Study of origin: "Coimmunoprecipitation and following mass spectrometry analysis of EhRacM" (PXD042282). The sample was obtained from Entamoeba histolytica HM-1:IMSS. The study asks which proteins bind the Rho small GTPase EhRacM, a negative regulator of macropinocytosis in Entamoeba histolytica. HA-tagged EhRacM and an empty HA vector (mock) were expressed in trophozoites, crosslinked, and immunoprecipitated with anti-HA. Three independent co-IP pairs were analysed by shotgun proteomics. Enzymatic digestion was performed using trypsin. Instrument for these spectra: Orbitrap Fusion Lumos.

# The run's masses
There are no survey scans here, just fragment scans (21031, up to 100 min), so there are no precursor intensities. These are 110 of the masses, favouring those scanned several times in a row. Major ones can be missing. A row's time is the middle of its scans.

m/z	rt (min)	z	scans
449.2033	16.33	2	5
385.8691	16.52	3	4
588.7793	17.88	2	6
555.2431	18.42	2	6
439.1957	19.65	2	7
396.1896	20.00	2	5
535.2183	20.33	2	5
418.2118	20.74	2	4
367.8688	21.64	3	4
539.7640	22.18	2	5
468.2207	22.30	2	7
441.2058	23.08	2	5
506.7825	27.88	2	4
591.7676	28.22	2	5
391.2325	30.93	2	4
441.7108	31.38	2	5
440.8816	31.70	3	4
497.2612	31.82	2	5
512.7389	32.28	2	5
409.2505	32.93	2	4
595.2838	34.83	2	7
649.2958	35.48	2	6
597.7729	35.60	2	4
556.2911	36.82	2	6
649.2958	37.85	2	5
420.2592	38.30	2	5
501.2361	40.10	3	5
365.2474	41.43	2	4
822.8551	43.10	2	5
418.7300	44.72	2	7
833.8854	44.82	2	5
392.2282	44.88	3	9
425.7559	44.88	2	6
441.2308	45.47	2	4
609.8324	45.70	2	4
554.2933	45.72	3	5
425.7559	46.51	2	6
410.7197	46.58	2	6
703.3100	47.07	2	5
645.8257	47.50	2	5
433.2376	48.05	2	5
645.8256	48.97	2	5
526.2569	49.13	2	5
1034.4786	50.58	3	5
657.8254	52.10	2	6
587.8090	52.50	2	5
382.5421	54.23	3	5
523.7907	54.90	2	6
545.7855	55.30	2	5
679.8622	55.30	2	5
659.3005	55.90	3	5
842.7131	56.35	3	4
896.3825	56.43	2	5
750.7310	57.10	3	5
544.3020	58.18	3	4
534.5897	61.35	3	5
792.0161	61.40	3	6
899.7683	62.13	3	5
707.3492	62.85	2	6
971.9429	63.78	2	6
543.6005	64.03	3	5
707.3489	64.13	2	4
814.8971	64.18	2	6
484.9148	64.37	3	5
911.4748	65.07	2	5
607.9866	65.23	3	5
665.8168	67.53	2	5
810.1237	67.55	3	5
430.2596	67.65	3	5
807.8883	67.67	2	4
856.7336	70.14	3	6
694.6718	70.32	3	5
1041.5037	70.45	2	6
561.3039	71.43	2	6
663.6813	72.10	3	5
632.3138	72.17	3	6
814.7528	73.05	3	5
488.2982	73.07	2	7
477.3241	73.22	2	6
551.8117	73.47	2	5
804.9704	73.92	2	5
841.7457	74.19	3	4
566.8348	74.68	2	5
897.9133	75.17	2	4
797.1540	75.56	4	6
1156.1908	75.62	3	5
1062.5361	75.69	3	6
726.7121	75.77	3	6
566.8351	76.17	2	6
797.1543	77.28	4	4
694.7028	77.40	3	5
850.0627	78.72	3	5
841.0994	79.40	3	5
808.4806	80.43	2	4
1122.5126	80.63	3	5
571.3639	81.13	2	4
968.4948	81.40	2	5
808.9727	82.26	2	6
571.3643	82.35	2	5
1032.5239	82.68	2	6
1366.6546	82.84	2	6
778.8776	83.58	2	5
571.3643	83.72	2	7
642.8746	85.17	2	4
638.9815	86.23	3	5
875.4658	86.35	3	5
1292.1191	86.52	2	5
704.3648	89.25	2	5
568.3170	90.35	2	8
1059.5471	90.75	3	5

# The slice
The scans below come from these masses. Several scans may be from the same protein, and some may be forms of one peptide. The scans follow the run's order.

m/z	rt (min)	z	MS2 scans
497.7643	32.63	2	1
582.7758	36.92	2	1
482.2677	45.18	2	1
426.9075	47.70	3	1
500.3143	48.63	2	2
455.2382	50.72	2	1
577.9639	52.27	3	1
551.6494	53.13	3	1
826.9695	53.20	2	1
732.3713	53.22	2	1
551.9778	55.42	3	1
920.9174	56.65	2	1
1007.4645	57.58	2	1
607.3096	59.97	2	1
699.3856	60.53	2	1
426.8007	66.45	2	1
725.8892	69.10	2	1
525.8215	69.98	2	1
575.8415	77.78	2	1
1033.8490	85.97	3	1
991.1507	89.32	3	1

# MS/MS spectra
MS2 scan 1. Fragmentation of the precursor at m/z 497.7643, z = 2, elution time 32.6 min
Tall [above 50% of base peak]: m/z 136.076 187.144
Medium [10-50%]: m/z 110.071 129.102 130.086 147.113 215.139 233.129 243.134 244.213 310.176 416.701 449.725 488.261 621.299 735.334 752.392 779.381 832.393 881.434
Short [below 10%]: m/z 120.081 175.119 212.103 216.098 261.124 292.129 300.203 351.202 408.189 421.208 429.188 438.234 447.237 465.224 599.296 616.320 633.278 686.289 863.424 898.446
Peak annotations: 147.113 y1 +K | 310.176 y2 +Y | 438.234 y3 +Q | 752.392 y6 +TNV | 881.434 y7 +E | 243.134 b2 +IE | 129.102 y1-H2O | 130.086 y1-NH3 | 421.208 y3-NH3 | 863.424 y7-H2O | 215.139 a2 | 136.076 immonium Y
Best hit: IETNVQYK, high
Likely interfering peptide: TIYQHGFK [z=2] - 351.202 y3 | 488.261 y4 | 616.320 y5 | 779.381 y6

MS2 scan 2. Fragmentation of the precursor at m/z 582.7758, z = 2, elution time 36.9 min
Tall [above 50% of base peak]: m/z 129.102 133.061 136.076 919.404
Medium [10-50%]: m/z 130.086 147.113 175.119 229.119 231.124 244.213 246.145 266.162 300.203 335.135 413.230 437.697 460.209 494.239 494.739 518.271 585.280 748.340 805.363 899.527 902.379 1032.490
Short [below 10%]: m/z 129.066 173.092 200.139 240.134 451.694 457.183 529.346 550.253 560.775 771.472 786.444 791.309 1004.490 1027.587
Peak annotations: 133.061 y1 +N | 246.145 y2 +L | 266.162 b2 +KH | 413.230 b3 +F | 585.280 b5 +GD | 748.340 b6 +Y | 805.363 b7 +G | 919.404 b8 +N | 460.209 b8^2 | 1032.490 b9 +L | 229.119 y2-NH3 | 902.379 b8-NH3 | 451.694 b8-NH3^2 | 1004.490 a9 | 335.135 internal-YGN | 457.183 internal-HFGD | 136.076 immonium Y
Best hit: KHFGDYGNLN, high

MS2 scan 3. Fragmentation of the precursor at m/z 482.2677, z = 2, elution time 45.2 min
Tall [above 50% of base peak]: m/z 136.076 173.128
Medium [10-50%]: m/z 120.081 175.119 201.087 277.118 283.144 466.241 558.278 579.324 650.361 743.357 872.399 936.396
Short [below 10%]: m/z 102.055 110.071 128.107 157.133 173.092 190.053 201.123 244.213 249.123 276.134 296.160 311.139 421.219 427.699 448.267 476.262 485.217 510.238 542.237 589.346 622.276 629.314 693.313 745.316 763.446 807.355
Peak annotations: 175.119 y1 +R | 466.241 y3 +YQ | 579.324 y4 +I | 650.361 y5 +A | 763.446 y6 +L | 201.087 b2 +EA | 296.160 b3-H2O | 102.055 a1 | 173.092 a2 | 136.076 immonium Y
Best hit: EALAIYQR, high
Likely interfering peptide: SIYFENAHM(+15.99)YR [z=3] - 201.123 b2 | 485.217 y3 | 622.276 y4 | 693.313 y5 | 807.355 y6 | 936.396 y7

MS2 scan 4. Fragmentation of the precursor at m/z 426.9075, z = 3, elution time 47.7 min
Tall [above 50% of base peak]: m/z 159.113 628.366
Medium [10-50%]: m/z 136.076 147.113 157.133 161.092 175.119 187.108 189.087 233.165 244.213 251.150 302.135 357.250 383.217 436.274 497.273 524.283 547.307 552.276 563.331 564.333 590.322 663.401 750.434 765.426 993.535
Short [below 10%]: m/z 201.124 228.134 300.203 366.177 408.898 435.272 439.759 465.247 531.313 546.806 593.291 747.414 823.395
Peak annotations: 147.113 y1 +K | 357.250 y3 +PL | 531.313 y5 +SS | 628.366 y6 +P | 765.426 y7 +H | 383.217 y7^2 | 439.759 y8^2 +I | 993.535 y9 +D | 497.273 y9^2 | 546.806 y10^2 +V | 590.322 y11^2 +S | 187.108 b2 +VS | 747.414 y7-H2O | 159.113 a2 | 251.150 internal-IH | 302.135 internal-SVD | 366.177 internal-DIH | 465.247 internal-VDIH | 547.307 y10^2+i
Best hit: VSVDIHPSSPLK, high

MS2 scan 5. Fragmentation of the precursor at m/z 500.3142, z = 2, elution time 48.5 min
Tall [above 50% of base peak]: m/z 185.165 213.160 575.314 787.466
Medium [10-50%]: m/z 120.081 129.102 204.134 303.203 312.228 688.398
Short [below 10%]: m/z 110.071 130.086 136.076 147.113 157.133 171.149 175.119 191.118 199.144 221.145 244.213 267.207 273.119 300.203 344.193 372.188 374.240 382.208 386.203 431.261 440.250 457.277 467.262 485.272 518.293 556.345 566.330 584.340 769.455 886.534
Peak annotations: 147.113 y1 +K | 204.134 y2 +G | 303.203 y3 +V | 374.240 y4 +A | 431.261 y5 +G | 518.293 y6 +S | 575.314 y7 +G | 688.398 y8 +L | 787.466 y9 +V | 886.534 y10 +V | 213.160 b2 +IV | 312.228 b3 +V | 129.102 y1-H2O | 130.086 y1-NH3 | 769.455 y9-H2O | 185.165 a2 | 171.149 internal-VV-CO | 199.144 internal-VV | 273.119 internal-GSGA
Best hit: IVVLGSGAVGK, high

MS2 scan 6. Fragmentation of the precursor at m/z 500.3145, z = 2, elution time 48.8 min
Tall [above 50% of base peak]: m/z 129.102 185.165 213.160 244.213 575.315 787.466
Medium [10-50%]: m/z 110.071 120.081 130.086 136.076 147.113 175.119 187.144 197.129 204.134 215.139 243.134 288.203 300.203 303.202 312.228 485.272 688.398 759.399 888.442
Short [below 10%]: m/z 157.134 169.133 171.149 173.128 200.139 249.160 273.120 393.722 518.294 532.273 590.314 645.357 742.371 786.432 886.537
The same precursor as scan 5 and at about the same time. Shared peaks include that scan's y1, y2, y3, y6, y7, y8, y9 and y10.
Peak annotations: 147.113 y1 +K | 204.134 y2 +G | 303.202 y3 +V | 518.294 y6 +SGA | 575.315 y7 +G | 688.398 y8 +L | 787.466 y9 +V | 886.537 y10 +V | 213.160 b2 +IV | 312.228 b3 +V | 129.102 y1-H2O | 130.086 y1-NH3 | 185.165 a2 | 273.120 internal-GSGA
Best hit: IVVLGSGAVGK, high
Likely interfering peptide: IENLEDIR [z=2] - 175.119 y1 | 243.134 b2 | 288.203 y2 | 532.273 y4 | 645.357 y5 | 759.399 y6 | 888.442 y7

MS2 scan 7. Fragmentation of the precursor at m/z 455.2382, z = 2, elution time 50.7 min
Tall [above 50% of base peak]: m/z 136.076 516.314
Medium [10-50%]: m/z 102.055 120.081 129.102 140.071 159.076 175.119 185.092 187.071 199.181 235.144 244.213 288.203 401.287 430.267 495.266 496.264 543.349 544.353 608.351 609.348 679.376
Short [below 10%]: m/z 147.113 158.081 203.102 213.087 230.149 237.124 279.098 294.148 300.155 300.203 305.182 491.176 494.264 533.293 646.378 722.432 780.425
Peak annotations: 175.119 y1 +R | 288.203 y2 +L | 401.287 y3 +I | 516.314 y4 +D | 679.376 y5 +Y | 780.425 y6 +T | 213.087 b2-H2O | 491.176 b4-H2O | 102.055 a1 | 203.102 a2 | 279.098 internal-YD | 136.076 immonium Y
Best hit: ETYDILR, high

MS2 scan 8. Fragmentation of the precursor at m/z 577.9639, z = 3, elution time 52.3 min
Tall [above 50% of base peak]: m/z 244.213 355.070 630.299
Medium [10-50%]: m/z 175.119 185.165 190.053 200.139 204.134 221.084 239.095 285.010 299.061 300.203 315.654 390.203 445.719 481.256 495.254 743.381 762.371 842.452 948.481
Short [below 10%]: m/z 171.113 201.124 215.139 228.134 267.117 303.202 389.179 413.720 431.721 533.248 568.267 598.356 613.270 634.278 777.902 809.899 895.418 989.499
Peak annotations: 175.119 y1 +R | 533.248 y4 +WGD | 630.299 y5 +P | 315.654 y5^2 | 743.381 y6 +I | 842.452 y7 +V | 809.899 y14^2 | 171.113 b2 +IG | 762.371 b7 | 445.719 b8^2 +Q | 989.499 b9 +V | 495.254 b9^2 | 613.270 y5-NH3 | 777.902 y14-CH4SO^2 | 200.139 internal-QV-CO | 228.134 internal-QV
Best hit: IGLM(+15.99)HGHQVIPWGDR, high

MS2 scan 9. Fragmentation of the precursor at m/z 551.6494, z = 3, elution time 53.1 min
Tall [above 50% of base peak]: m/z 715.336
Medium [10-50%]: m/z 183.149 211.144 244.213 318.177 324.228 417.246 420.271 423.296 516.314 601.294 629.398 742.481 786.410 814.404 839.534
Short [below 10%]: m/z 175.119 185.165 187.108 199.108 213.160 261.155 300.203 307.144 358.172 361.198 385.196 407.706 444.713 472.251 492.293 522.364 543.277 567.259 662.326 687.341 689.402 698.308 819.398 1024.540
Peak annotations: 261.155 y2 +NK | 318.177 y3 +G | 417.246 y4 +V | 516.314 y5 +V | 629.398 y6 +I | 742.481 y7 +I | 839.534 y8 +P | 420.271 y8^2 | 472.251 b4 | 601.294 b5 +E | 715.336 b6 +N | 358.172 b6^2 | 814.404 b7 +V | 407.706 b7^2 | 1024.540 b9 +PI | 698.308 b6-NH3 | 687.341 a6 | 786.410 a7 | 183.149 internal-PI-CO | 185.165 internal-IV-CO | 211.144 internal-PI | 213.160 internal-IV | 324.228 internal-PII | 423.296 internal-VPII | 522.364 internal-PIIVV
Best hit: VRDTENVPIIVVGNK, high

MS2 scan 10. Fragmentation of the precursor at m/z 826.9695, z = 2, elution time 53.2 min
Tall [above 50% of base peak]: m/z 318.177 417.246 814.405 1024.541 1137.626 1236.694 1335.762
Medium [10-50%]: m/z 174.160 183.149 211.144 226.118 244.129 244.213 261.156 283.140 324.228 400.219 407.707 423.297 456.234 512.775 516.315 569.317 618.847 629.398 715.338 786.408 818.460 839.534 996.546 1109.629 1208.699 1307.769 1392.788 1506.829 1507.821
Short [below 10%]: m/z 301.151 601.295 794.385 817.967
The same neutral mass as scan 9, at another charge and at about the same time. Shared peaks include scan 9's b7^2, b9, y2, y3, y4, y5, y6 and y8.
Peak annotations: 261.156 y2 +NK | 318.177 y3 +G | 417.246 y4 +V | 516.315 y5 +V | 629.398 y6 +I | 839.534 y8 +PI | 601.295 b5 | 715.338 b6 +N | 814.405 b7 +V | 407.707 b7^2 | 456.234 b8^2 +P | 1024.541 b9 +I | 512.775 b9^2 | 1137.626 b10 +I | 569.317 b10^2 | 1236.694 b11 +V | 618.847 b11^2 | 1335.762 b12 +V | 1392.788 b13 +G | 1506.829 b14 +N | 244.129 y2-NH3 | 301.151 y3-NH3 | 400.219 y4-NH3 | 786.408 a7 | 996.546 a9 | 1109.629 a10 | 1208.699 a11 | 1307.769 a12 | 817.967 parent-H2O^2 | 818.460 parent-NH3^2 | 183.149 internal-PI-CO | 211.144 internal-PI | 324.228 internal-PII | 423.297 internal-VPII | 1507.821 b14+i
Best hit: VRDTENVPIIVVGNK, high

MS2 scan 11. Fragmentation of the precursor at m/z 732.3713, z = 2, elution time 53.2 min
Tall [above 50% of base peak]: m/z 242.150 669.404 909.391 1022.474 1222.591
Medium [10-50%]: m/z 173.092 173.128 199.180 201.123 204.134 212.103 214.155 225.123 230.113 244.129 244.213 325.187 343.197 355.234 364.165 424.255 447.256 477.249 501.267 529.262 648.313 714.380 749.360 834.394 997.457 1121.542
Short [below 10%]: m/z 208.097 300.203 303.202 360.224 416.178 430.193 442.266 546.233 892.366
Peak annotations: 204.134 y2 +GK | 364.165 y3 +C(+57.02) | 477.249 y4 +L | 648.313 y6 +GN | 749.360 y7 +T | 909.391 y8 +C(+57.02) | 1022.474 y9 +L | 1121.542 y10 +V | 1222.591 y11 +T | 242.150 b2 +IQ | 343.197 b3 +T | 442.266 b4 +V | 892.366 y8-NH3 | 225.123 b2-NH3 | 325.187 b3-H2O | 424.255 b4-H2O | 214.155 a2 | 173.128 internal-TV-CO | 201.123 internal-TV | 212.103 internal-QT-H2O | 230.113 internal-QT
Best hit: IQTVLC(+57.02)TGNLC(+57.02)GK, high

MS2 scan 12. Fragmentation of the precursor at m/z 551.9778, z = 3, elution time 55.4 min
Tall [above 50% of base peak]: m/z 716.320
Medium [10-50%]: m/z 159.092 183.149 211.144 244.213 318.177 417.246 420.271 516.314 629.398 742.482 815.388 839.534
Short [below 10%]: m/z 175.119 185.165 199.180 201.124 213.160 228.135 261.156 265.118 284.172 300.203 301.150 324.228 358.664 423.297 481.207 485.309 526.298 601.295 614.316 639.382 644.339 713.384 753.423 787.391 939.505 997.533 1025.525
Compared with scan 9, the neutral mass is about 0.99 Da heavier. Shared peaks include scan 9's y2, y3, y4, y5, y6, y7, y8 and y8^2. Moved by the same mass, divided by the ion's charge: scan 9's b6 to 716.320, b6^2 to 358.664, b7 to 815.388, b9 to 1025.525.
Peak annotations: 261.156 y2 +NK | 318.177 y3 +G | 417.246 y4 +V | 516.314 y5 +V | 629.398 y6 +I | 742.482 y7 +I | 839.534 y8 +P | 420.271 y8^2 | 601.295 b5 | 301.150 b5^2 | 716.320 b6 +N(+0.98) | 358.664 b6^2 | 815.388 b7 +V | 1025.525 b9 +PI | 787.391 a7 | 997.533 a9 | 183.149 internal-PI-CO | 185.165 internal-IV-CO | 211.144 internal-PI | 213.160 internal-IV | 324.228 internal-PII | 423.297 internal-VPII
Best hit: VRDTEN(+0.98)VPIIVVGNK, high

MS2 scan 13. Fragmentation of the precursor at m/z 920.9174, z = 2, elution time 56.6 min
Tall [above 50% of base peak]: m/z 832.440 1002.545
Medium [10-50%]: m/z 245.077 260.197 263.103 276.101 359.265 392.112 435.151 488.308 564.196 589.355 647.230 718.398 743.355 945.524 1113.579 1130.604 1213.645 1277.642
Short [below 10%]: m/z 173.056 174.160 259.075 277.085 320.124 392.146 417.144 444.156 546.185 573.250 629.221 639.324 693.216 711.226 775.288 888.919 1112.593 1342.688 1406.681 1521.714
Peak annotations: 260.197 y2 +IK | 359.265 y3 +V | 488.308 y4 +E | 589.355 y5 +T | 718.398 y6 +E | 832.440 y7 +N | 945.524 y8 +L | 1002.545 y9 +G | 1130.604 y10 +Q | 1277.642 y11 +M(+15.99) | 639.324 y11^2 | 1406.681 y12 +E | 1521.714 y13 +D | 173.056 b2 +GD | 320.124 b3 +F | 435.151 b4 +D | 564.196 b5 +E | 711.226 b6 +M(+15.99) | 1112.593 y10-H2O | 1113.579 y10-NH3 | 1213.645 y11-CH4SO | 1342.688 y12-CH4SO | 417.144 b4-H2O | 546.185 b5-H2O | 647.230 b6-CH4SO | 693.216 b6-H2O | 775.288 b7-CH4SO | 888.919 parent-CH4SO^2 | 245.077 internal-DE | 259.075 internal-EM(+15.99)-H2O | 263.103 internal-DF | 276.101 internal-M(+15.99)Q | 277.085 internal-EM(+15.99) | 392.112 internal-DEM(+15.99) | 392.146 internal-FDE
Best hit: GDFDEM(+15.99)QGLNETEVIK, high

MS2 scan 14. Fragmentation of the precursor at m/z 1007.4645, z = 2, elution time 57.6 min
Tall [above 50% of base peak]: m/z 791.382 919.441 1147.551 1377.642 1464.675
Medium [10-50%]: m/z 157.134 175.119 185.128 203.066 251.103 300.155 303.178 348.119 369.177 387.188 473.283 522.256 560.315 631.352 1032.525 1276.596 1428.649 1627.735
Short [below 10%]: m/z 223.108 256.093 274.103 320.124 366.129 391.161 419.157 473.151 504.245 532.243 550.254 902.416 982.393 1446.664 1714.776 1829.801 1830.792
Peak annotations: 175.119 y1 +R | 303.178 y3 +GA | 473.283 y5 +GL | 560.315 y6 +S | 631.352 y7 +A | 791.382 y8 +C(+57.02) | 919.441 y9 +Q | 1032.525 y10 +L | 1147.551 y11 +D | 1276.596 y12 +E | 1377.642 y13 +T | 1464.675 y14 +S | 1627.735 y15 +Y | 1714.776 y16 +S | 1829.801 y17 +D | 185.128 b2 +LA | 300.155 b3 +D | 387.188 b4 +S | 550.254 b5 +Y | 982.393 b9 | 902.416 y9-NH3 | 1446.664 y14-H2O | 369.177 b4-H2O | 532.243 b5-H2O | 157.134 a2 | 522.256 a5 | 203.066 internal-DS | 223.108 internal-SY-CO | 251.103 internal-SY | 256.093 internal-ADS-H2O | 274.103 internal-ADS | 348.119 internal-DSY-H2O | 366.129 internal-DSY | 1830.792 y17+i
Best hit: LADSYSTEDLQC(+57.02)ASGLGAR, high

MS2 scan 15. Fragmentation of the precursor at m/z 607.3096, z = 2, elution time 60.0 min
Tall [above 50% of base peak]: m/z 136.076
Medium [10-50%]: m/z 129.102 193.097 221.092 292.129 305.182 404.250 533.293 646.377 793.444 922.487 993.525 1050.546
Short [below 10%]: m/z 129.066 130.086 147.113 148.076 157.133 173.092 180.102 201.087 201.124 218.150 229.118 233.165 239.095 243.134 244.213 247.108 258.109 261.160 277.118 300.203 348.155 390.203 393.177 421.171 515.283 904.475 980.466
Peak annotations: 147.113 y1 +K | 218.150 y2 +A | 305.182 y3 +S | 404.250 y4 +V | 533.293 y5 +E | 646.377 y6 +L | 793.444 y7 +F | 922.487 y8 +E | 993.525 y9 +A | 1050.546 y10 +G | 221.092 b2 +YG | 292.129 b3 +A | 421.171 b4 +E | 129.102 y1-H2O | 130.086 y1-NH3 | 201.124 y2-NH3 | 515.283 y5-H2O | 904.475 y8-H2O | 193.097 a2 | 393.177 a4 | 129.066 internal-GA | 173.092 internal-AE-CO | 201.087 internal-AE | 229.118 internal-EV | 233.165 internal-FL-CO | 243.134 internal-LE | 258.109 internal-GAE | 261.160 internal-FL | 277.118 internal-EF | 348.155 internal-AEF | 390.203 internal-EFL | 136.076 immonium Y
Best hit: YGAEFLEVSAK, high

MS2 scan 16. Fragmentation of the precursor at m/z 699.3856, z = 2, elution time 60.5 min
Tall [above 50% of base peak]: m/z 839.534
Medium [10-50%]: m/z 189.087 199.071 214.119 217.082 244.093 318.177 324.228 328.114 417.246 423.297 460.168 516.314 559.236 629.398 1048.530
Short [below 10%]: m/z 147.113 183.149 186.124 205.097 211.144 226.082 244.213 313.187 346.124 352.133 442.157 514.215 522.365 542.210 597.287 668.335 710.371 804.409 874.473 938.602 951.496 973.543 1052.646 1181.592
Compared with scan 10, the neutral mass is about 255.17 Da lighter. Recurring here: scan 10's y3, y4, y5, y6 and y8. Moved by the same mass: scan 10's b5 to 346.124 (b3 here), b6 to 460.168 (b4 here), b7 to 559.236 (b5 here).
Peak annotations: 147.113 y1 +K | 318.177 y3 +GN | 417.246 y4 +V | 516.314 y5 +V | 629.398 y6 +I | 839.534 y8 +PI | 938.602 y9 +V | 1052.646 y10 +N | 217.082 b2 +DT | 346.124 b3 +E | 460.168 b4 +N | 559.236 b5 +V | 199.071 b2-H2O | 328.114 b3-H2O | 442.157 b4-H2O | 542.210 b5-NH3 | 189.087 a2 | 183.149 internal-PI-CO | 186.124 internal-NV-CO | 211.144 internal-PI | 214.119 internal-NV | 226.082 internal-EN-H2O | 244.093 internal-EN | 324.228 internal-PII | 423.297 internal-VPII | 522.365 internal-PIIVV
Best hit: DTENVPIIVVGNK, high

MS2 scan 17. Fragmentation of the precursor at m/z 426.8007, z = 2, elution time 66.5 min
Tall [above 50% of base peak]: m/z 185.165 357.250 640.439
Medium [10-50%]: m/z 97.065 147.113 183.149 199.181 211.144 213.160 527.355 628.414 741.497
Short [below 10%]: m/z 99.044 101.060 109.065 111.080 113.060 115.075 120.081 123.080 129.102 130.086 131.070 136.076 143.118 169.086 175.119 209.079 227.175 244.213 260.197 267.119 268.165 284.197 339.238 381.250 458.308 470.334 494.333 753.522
Peak annotations: 147.113 y1 +K | 260.197 y2 +I | 357.250 y3 +P | 470.334 y4 +I | 527.355 y5 +G | 640.439 y6 +L | 753.522 y7 +I | 213.160 b2 +VI | 129.102 y1-H2O | 130.086 y1-NH3 | 339.238 y3-H2O | 185.165 a2 | 183.149 internal-IP-CO | 199.181 internal-IL-CO | 211.144 internal-IP | 227.175 internal-IL | 268.165 internal-GIP | 284.197 internal-ILG | 381.250 internal-LGIP
Best hit: VILGIPIK, high

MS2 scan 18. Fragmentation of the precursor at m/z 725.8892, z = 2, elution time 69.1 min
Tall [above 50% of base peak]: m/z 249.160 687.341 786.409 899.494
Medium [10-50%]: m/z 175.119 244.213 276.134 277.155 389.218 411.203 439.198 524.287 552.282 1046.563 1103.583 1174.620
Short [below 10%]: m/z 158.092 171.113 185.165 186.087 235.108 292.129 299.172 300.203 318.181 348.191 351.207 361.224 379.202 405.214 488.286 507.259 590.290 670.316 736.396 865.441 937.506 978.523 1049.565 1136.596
Peak annotations: 175.119 y1 +R | 590.290 y5 | 687.341 y6 +P | 786.409 y7 +V | 899.494 y8 +I | 1046.563 y9 +F | 1103.583 y10 +G | 1174.620 y11 +A | 277.155 b2 +IY | 348.191 b3 +A | 405.214 b4 +G | 552.282 b5 +F | 158.092 y1-NH3 | 670.316 y6-NH3 | 249.160 a2 | 524.287 a5 | 235.108 internal-YA | 276.134 internal-AGF | 292.129 internal-YAG | 318.181 internal-GFI | 389.218 internal-AGFI | 439.198 internal-YAGF
Best hit: IYAGFIVPSVNDR, high

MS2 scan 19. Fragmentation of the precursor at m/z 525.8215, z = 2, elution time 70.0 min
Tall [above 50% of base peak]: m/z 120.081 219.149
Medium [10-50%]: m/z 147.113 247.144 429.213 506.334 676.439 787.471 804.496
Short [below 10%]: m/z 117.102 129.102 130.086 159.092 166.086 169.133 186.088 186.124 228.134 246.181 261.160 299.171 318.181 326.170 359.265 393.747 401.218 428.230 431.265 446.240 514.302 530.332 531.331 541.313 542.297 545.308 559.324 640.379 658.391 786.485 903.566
Peak annotations: 147.113 y1 +K | 246.181 y2 +V | 359.265 y3 +L | 506.334 y4 +F | 676.439 y6 +GI | 804.496 y7 +Q | 903.566 y8 +V | 247.144 b2 +FV | 545.308 b5 +QGI | 129.102 y1-H2O | 130.086 y1-NH3 | 787.471 y7-NH3 | 219.149 a2 | 186.088 internal-QG | 228.134 internal-VQ | 261.160 internal-IF | 299.171 internal-QGI | 318.181 internal-GIF | 431.265 internal-GIFL | 446.240 internal-QGIF | 120.081 immonium F
Best hit: FVQGIFLVK, high

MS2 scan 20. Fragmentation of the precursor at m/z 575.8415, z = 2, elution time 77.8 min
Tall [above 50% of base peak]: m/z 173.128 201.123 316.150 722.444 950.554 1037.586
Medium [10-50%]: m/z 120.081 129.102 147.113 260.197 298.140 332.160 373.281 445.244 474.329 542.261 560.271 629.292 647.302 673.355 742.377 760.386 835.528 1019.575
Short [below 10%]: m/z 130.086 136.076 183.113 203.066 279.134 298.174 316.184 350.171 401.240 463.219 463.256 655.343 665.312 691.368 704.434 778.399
Peak annotations: 147.113 y1 +K | 260.197 y2 +I | 373.281 y3 +L | 474.329 y4 +T | 722.444 y6 +FT | 835.528 y7 +I | 950.554 y8 +D | 1037.586 y9 +S | 201.123 b2 +IS | 316.150 b3 +D | 778.399 b7 | 129.102 y1-H2O | 130.086 y1-NH3 | 704.434 y6-H2O | 1019.575 y9-H2O | 183.113 b2-H2O | 298.140 b3-H2O | 760.386 b7-H2O | 173.128 a2 | 203.066 internal-SD | 298.174 internal-TTL-H2O | 316.184 internal-TTL | 332.160 internal-FTT-H2O | 350.171 internal-FTT | 463.219 internal-SDIF | 463.256 internal-IFTT | 120.081 immonium F
Best hit: ISDIFTTLIK, high

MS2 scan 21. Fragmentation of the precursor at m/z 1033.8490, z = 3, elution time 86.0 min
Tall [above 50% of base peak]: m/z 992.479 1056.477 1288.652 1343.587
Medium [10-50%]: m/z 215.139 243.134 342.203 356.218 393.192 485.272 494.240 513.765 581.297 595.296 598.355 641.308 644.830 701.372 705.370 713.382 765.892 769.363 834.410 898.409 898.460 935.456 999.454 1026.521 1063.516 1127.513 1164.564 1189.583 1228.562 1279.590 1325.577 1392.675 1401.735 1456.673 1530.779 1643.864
Peak annotations: 393.192 y3 +AM(+15.99)R | 494.240 y4 +T | 641.308 y5 +F | 769.363 y6 +Q | 898.409 y7 +E | 999.454 y8 +T | 1056.477 y9 +G | 1127.513 y10 +A | 1228.562 y11 +T | 1343.587 y12 +D | 1456.673 y13 +L | 485.272 b4 | 598.355 b5 +L | 713.382 b6 +D | 898.460 b8 +GQ | 1026.521 b9 +Q | 513.765 b9^2 | 1189.583 b10 +Y | 595.296 b10^2 | 1288.652 b11 +V | 644.830 b11^2 | 1401.735 b12 +L | 701.372 b12^2 | 1530.779 b13 +E | 765.892 b13^2 | 1643.864 b14 +I | 705.370 y6-CH4SO | 834.410 y7-CH4SO | 935.456 y8-CH4SO | 992.479 y9-CH4SO | 1063.516 y10-CH4SO | 1164.564 y11-CH4SO | 1279.590 y12-CH4SO | 1325.577 y12-H2O | 1392.675 y13-CH4SO | 215.139 internal-LE-CO | 243.134 internal-LE | 342.203 internal-LDL | 356.218 internal-LEI
Best hit: KQLDLDGQQYVLEILDTAGTEQFTAM(+15.99)R, high

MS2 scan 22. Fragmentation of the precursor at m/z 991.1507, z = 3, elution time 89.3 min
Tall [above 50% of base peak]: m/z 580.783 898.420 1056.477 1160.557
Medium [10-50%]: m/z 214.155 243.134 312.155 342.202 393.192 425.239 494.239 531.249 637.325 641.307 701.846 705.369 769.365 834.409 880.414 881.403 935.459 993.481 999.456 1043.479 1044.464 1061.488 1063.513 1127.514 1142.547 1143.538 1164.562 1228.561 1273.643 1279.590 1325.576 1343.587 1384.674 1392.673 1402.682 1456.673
Relative to scan 21, this peptide measures about 128.09 Da lighter. Shared peaks include that scan's y5, y6, y8, y9, y10, y11, y12 and y13. Moved by the same mass: that scan's b9 to 898.420 (b8 here), b10 to 1061.488 (b9 here), b11 to 1160.557 (b10 here), b12 to 1273.643 (b11 here), b13 to 1402.682 (b12 here).
Peak annotations: 393.192 y3 +AM(+15.99)R | 494.239 y4 +T | 641.307 y5 +F | 769.365 y6 +Q | 999.456 y8 +TE | 1056.477 y9 +G | 1127.514 y10 +A | 1228.561 y11 +T | 1343.587 y12 +D | 1456.673 y13 +L | 898.420 b8 | 1061.488 b9 +Y | 1160.557 b10 +V | 1273.643 b11 +L | 1402.682 b12 +E | 312.155 y5-H2O^2 | 705.369 y6-CH4SO | 834.409 y7-CH4SO | 935.459 y8-CH4SO | 1063.513 y10-CH4SO | 1164.562 y11-CH4SO | 1279.590 y12-CH4SO | 1325.576 y12-H2O | 1392.673 y13-CH4SO | 880.414 b8-H2O | 881.403 b8-NH3 | 1043.479 b9-H2O | 1044.464 b9-NH3 | 1142.547 b10-H2O | 1143.538 b10-NH3 | 1384.674 b12-H2O | 214.155 a2 | 243.134 internal-LE | 342.202 internal-LDL
Best hit: QLDLDGQQYVLEILDTAGTEQFTAM(+15.99)R, high

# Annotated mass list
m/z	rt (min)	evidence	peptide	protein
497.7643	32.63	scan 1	IETNVQYK	Uncharacterized protein (C4LYE6)
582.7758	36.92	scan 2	KHFGDYGNLN	Uncharacterized protein (C4LYE6)
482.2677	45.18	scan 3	EALAIYQR	Vacuolar protein sorting-associated protein 29 (A0A8U0WPU6)
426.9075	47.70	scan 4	VSVDIHPSSPLK	Uncharacterized protein (C4LYE6)
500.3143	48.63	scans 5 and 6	IVVLGSGAVGK	Ras family GTPase (C4M8B0)
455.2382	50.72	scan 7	ETYDILR	Vacuolar protein sorting-associated protein 29 (A0A8U0WPU6)
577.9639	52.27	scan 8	IGLM(+15.99)HGHQVIPWGDR	Vacuolar protein sorting-associated protein 29 (A0A8U0WPU6)
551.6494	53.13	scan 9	VRDTENVPIIVVGNK	Ras family GTPase (C4M8B0)
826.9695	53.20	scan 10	VRDTENVPIIVVGNK	Ras family GTPase (C4M8B0)
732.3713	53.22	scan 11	IQTVLC(+57.02)TGNLC(+57.02)GK	Vacuolar protein sorting-associated protein 29 (A0A8U0WPU6)
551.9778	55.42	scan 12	VRDTEN(+0.98)VPIIVVGNK	Ras family GTPase (C4M8B0)
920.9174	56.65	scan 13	GDFDEM(+15.99)QGLNETEVIK	Vacuolar protein sorting-associated protein 29 (A0A8U0WPU6)
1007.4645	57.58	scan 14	LADSYSTEDLQC(+57.02)ASGLGAR	Uncharacterized protein (C4LYE6)
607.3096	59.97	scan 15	YGAEFLEVSAK	Ras family GTPase (C4M8B0)
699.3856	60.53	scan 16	DTENVPIIVVGNK	Ras family GTPase (C4M8B0)
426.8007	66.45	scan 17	VILGIPIK	Uncharacterized protein (C4LYE6)
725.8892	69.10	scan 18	IYAGFIVPSVNDR	Uncharacterized protein (C4LYE6)
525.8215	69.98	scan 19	FVQGIFLVK	Ras family GTPase (C4M8B0)
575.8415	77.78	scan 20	ISDIFTTLIK	Ras family GTPase (C4M8B0)
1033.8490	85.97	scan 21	KQLDLDGQQYVLEILDTAGTEQFTAM(+15.99)R	Ras family GTPase (C4M8B0)
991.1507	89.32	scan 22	QLDLDGQQYVLEILDTAGTEQFTAM(+15.99)R	Ras family GTPase (C4M8B0)

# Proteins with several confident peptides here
- Scans 1, 2, 4, 14, 17 and 18: 6 peptides of Uncharacterized protein (EHI_008120, C4LYE6). These scans cover residues 93-108, 216-259 and 320-329 of its 329 residues.
- Scans 3, 7, 8, 11 and 13: 5 peptides of Vacuolar protein sorting-associated protein 29 (EHI_025270, A0A8U0WPU6). These scans cover residues 31-50, 61-76 and 82-104 of its 185 residues.
- Scans 5, 6, 9, 10, 12, 15, 16, 19, 20, 21 and 22: 8 peptides of Ras family GTPase (EHI_058090, C4M8B0). These scans cover residues 8-18, 25-33, 44-70, 105-119, 140-150 and 155-164 of its 184 residues.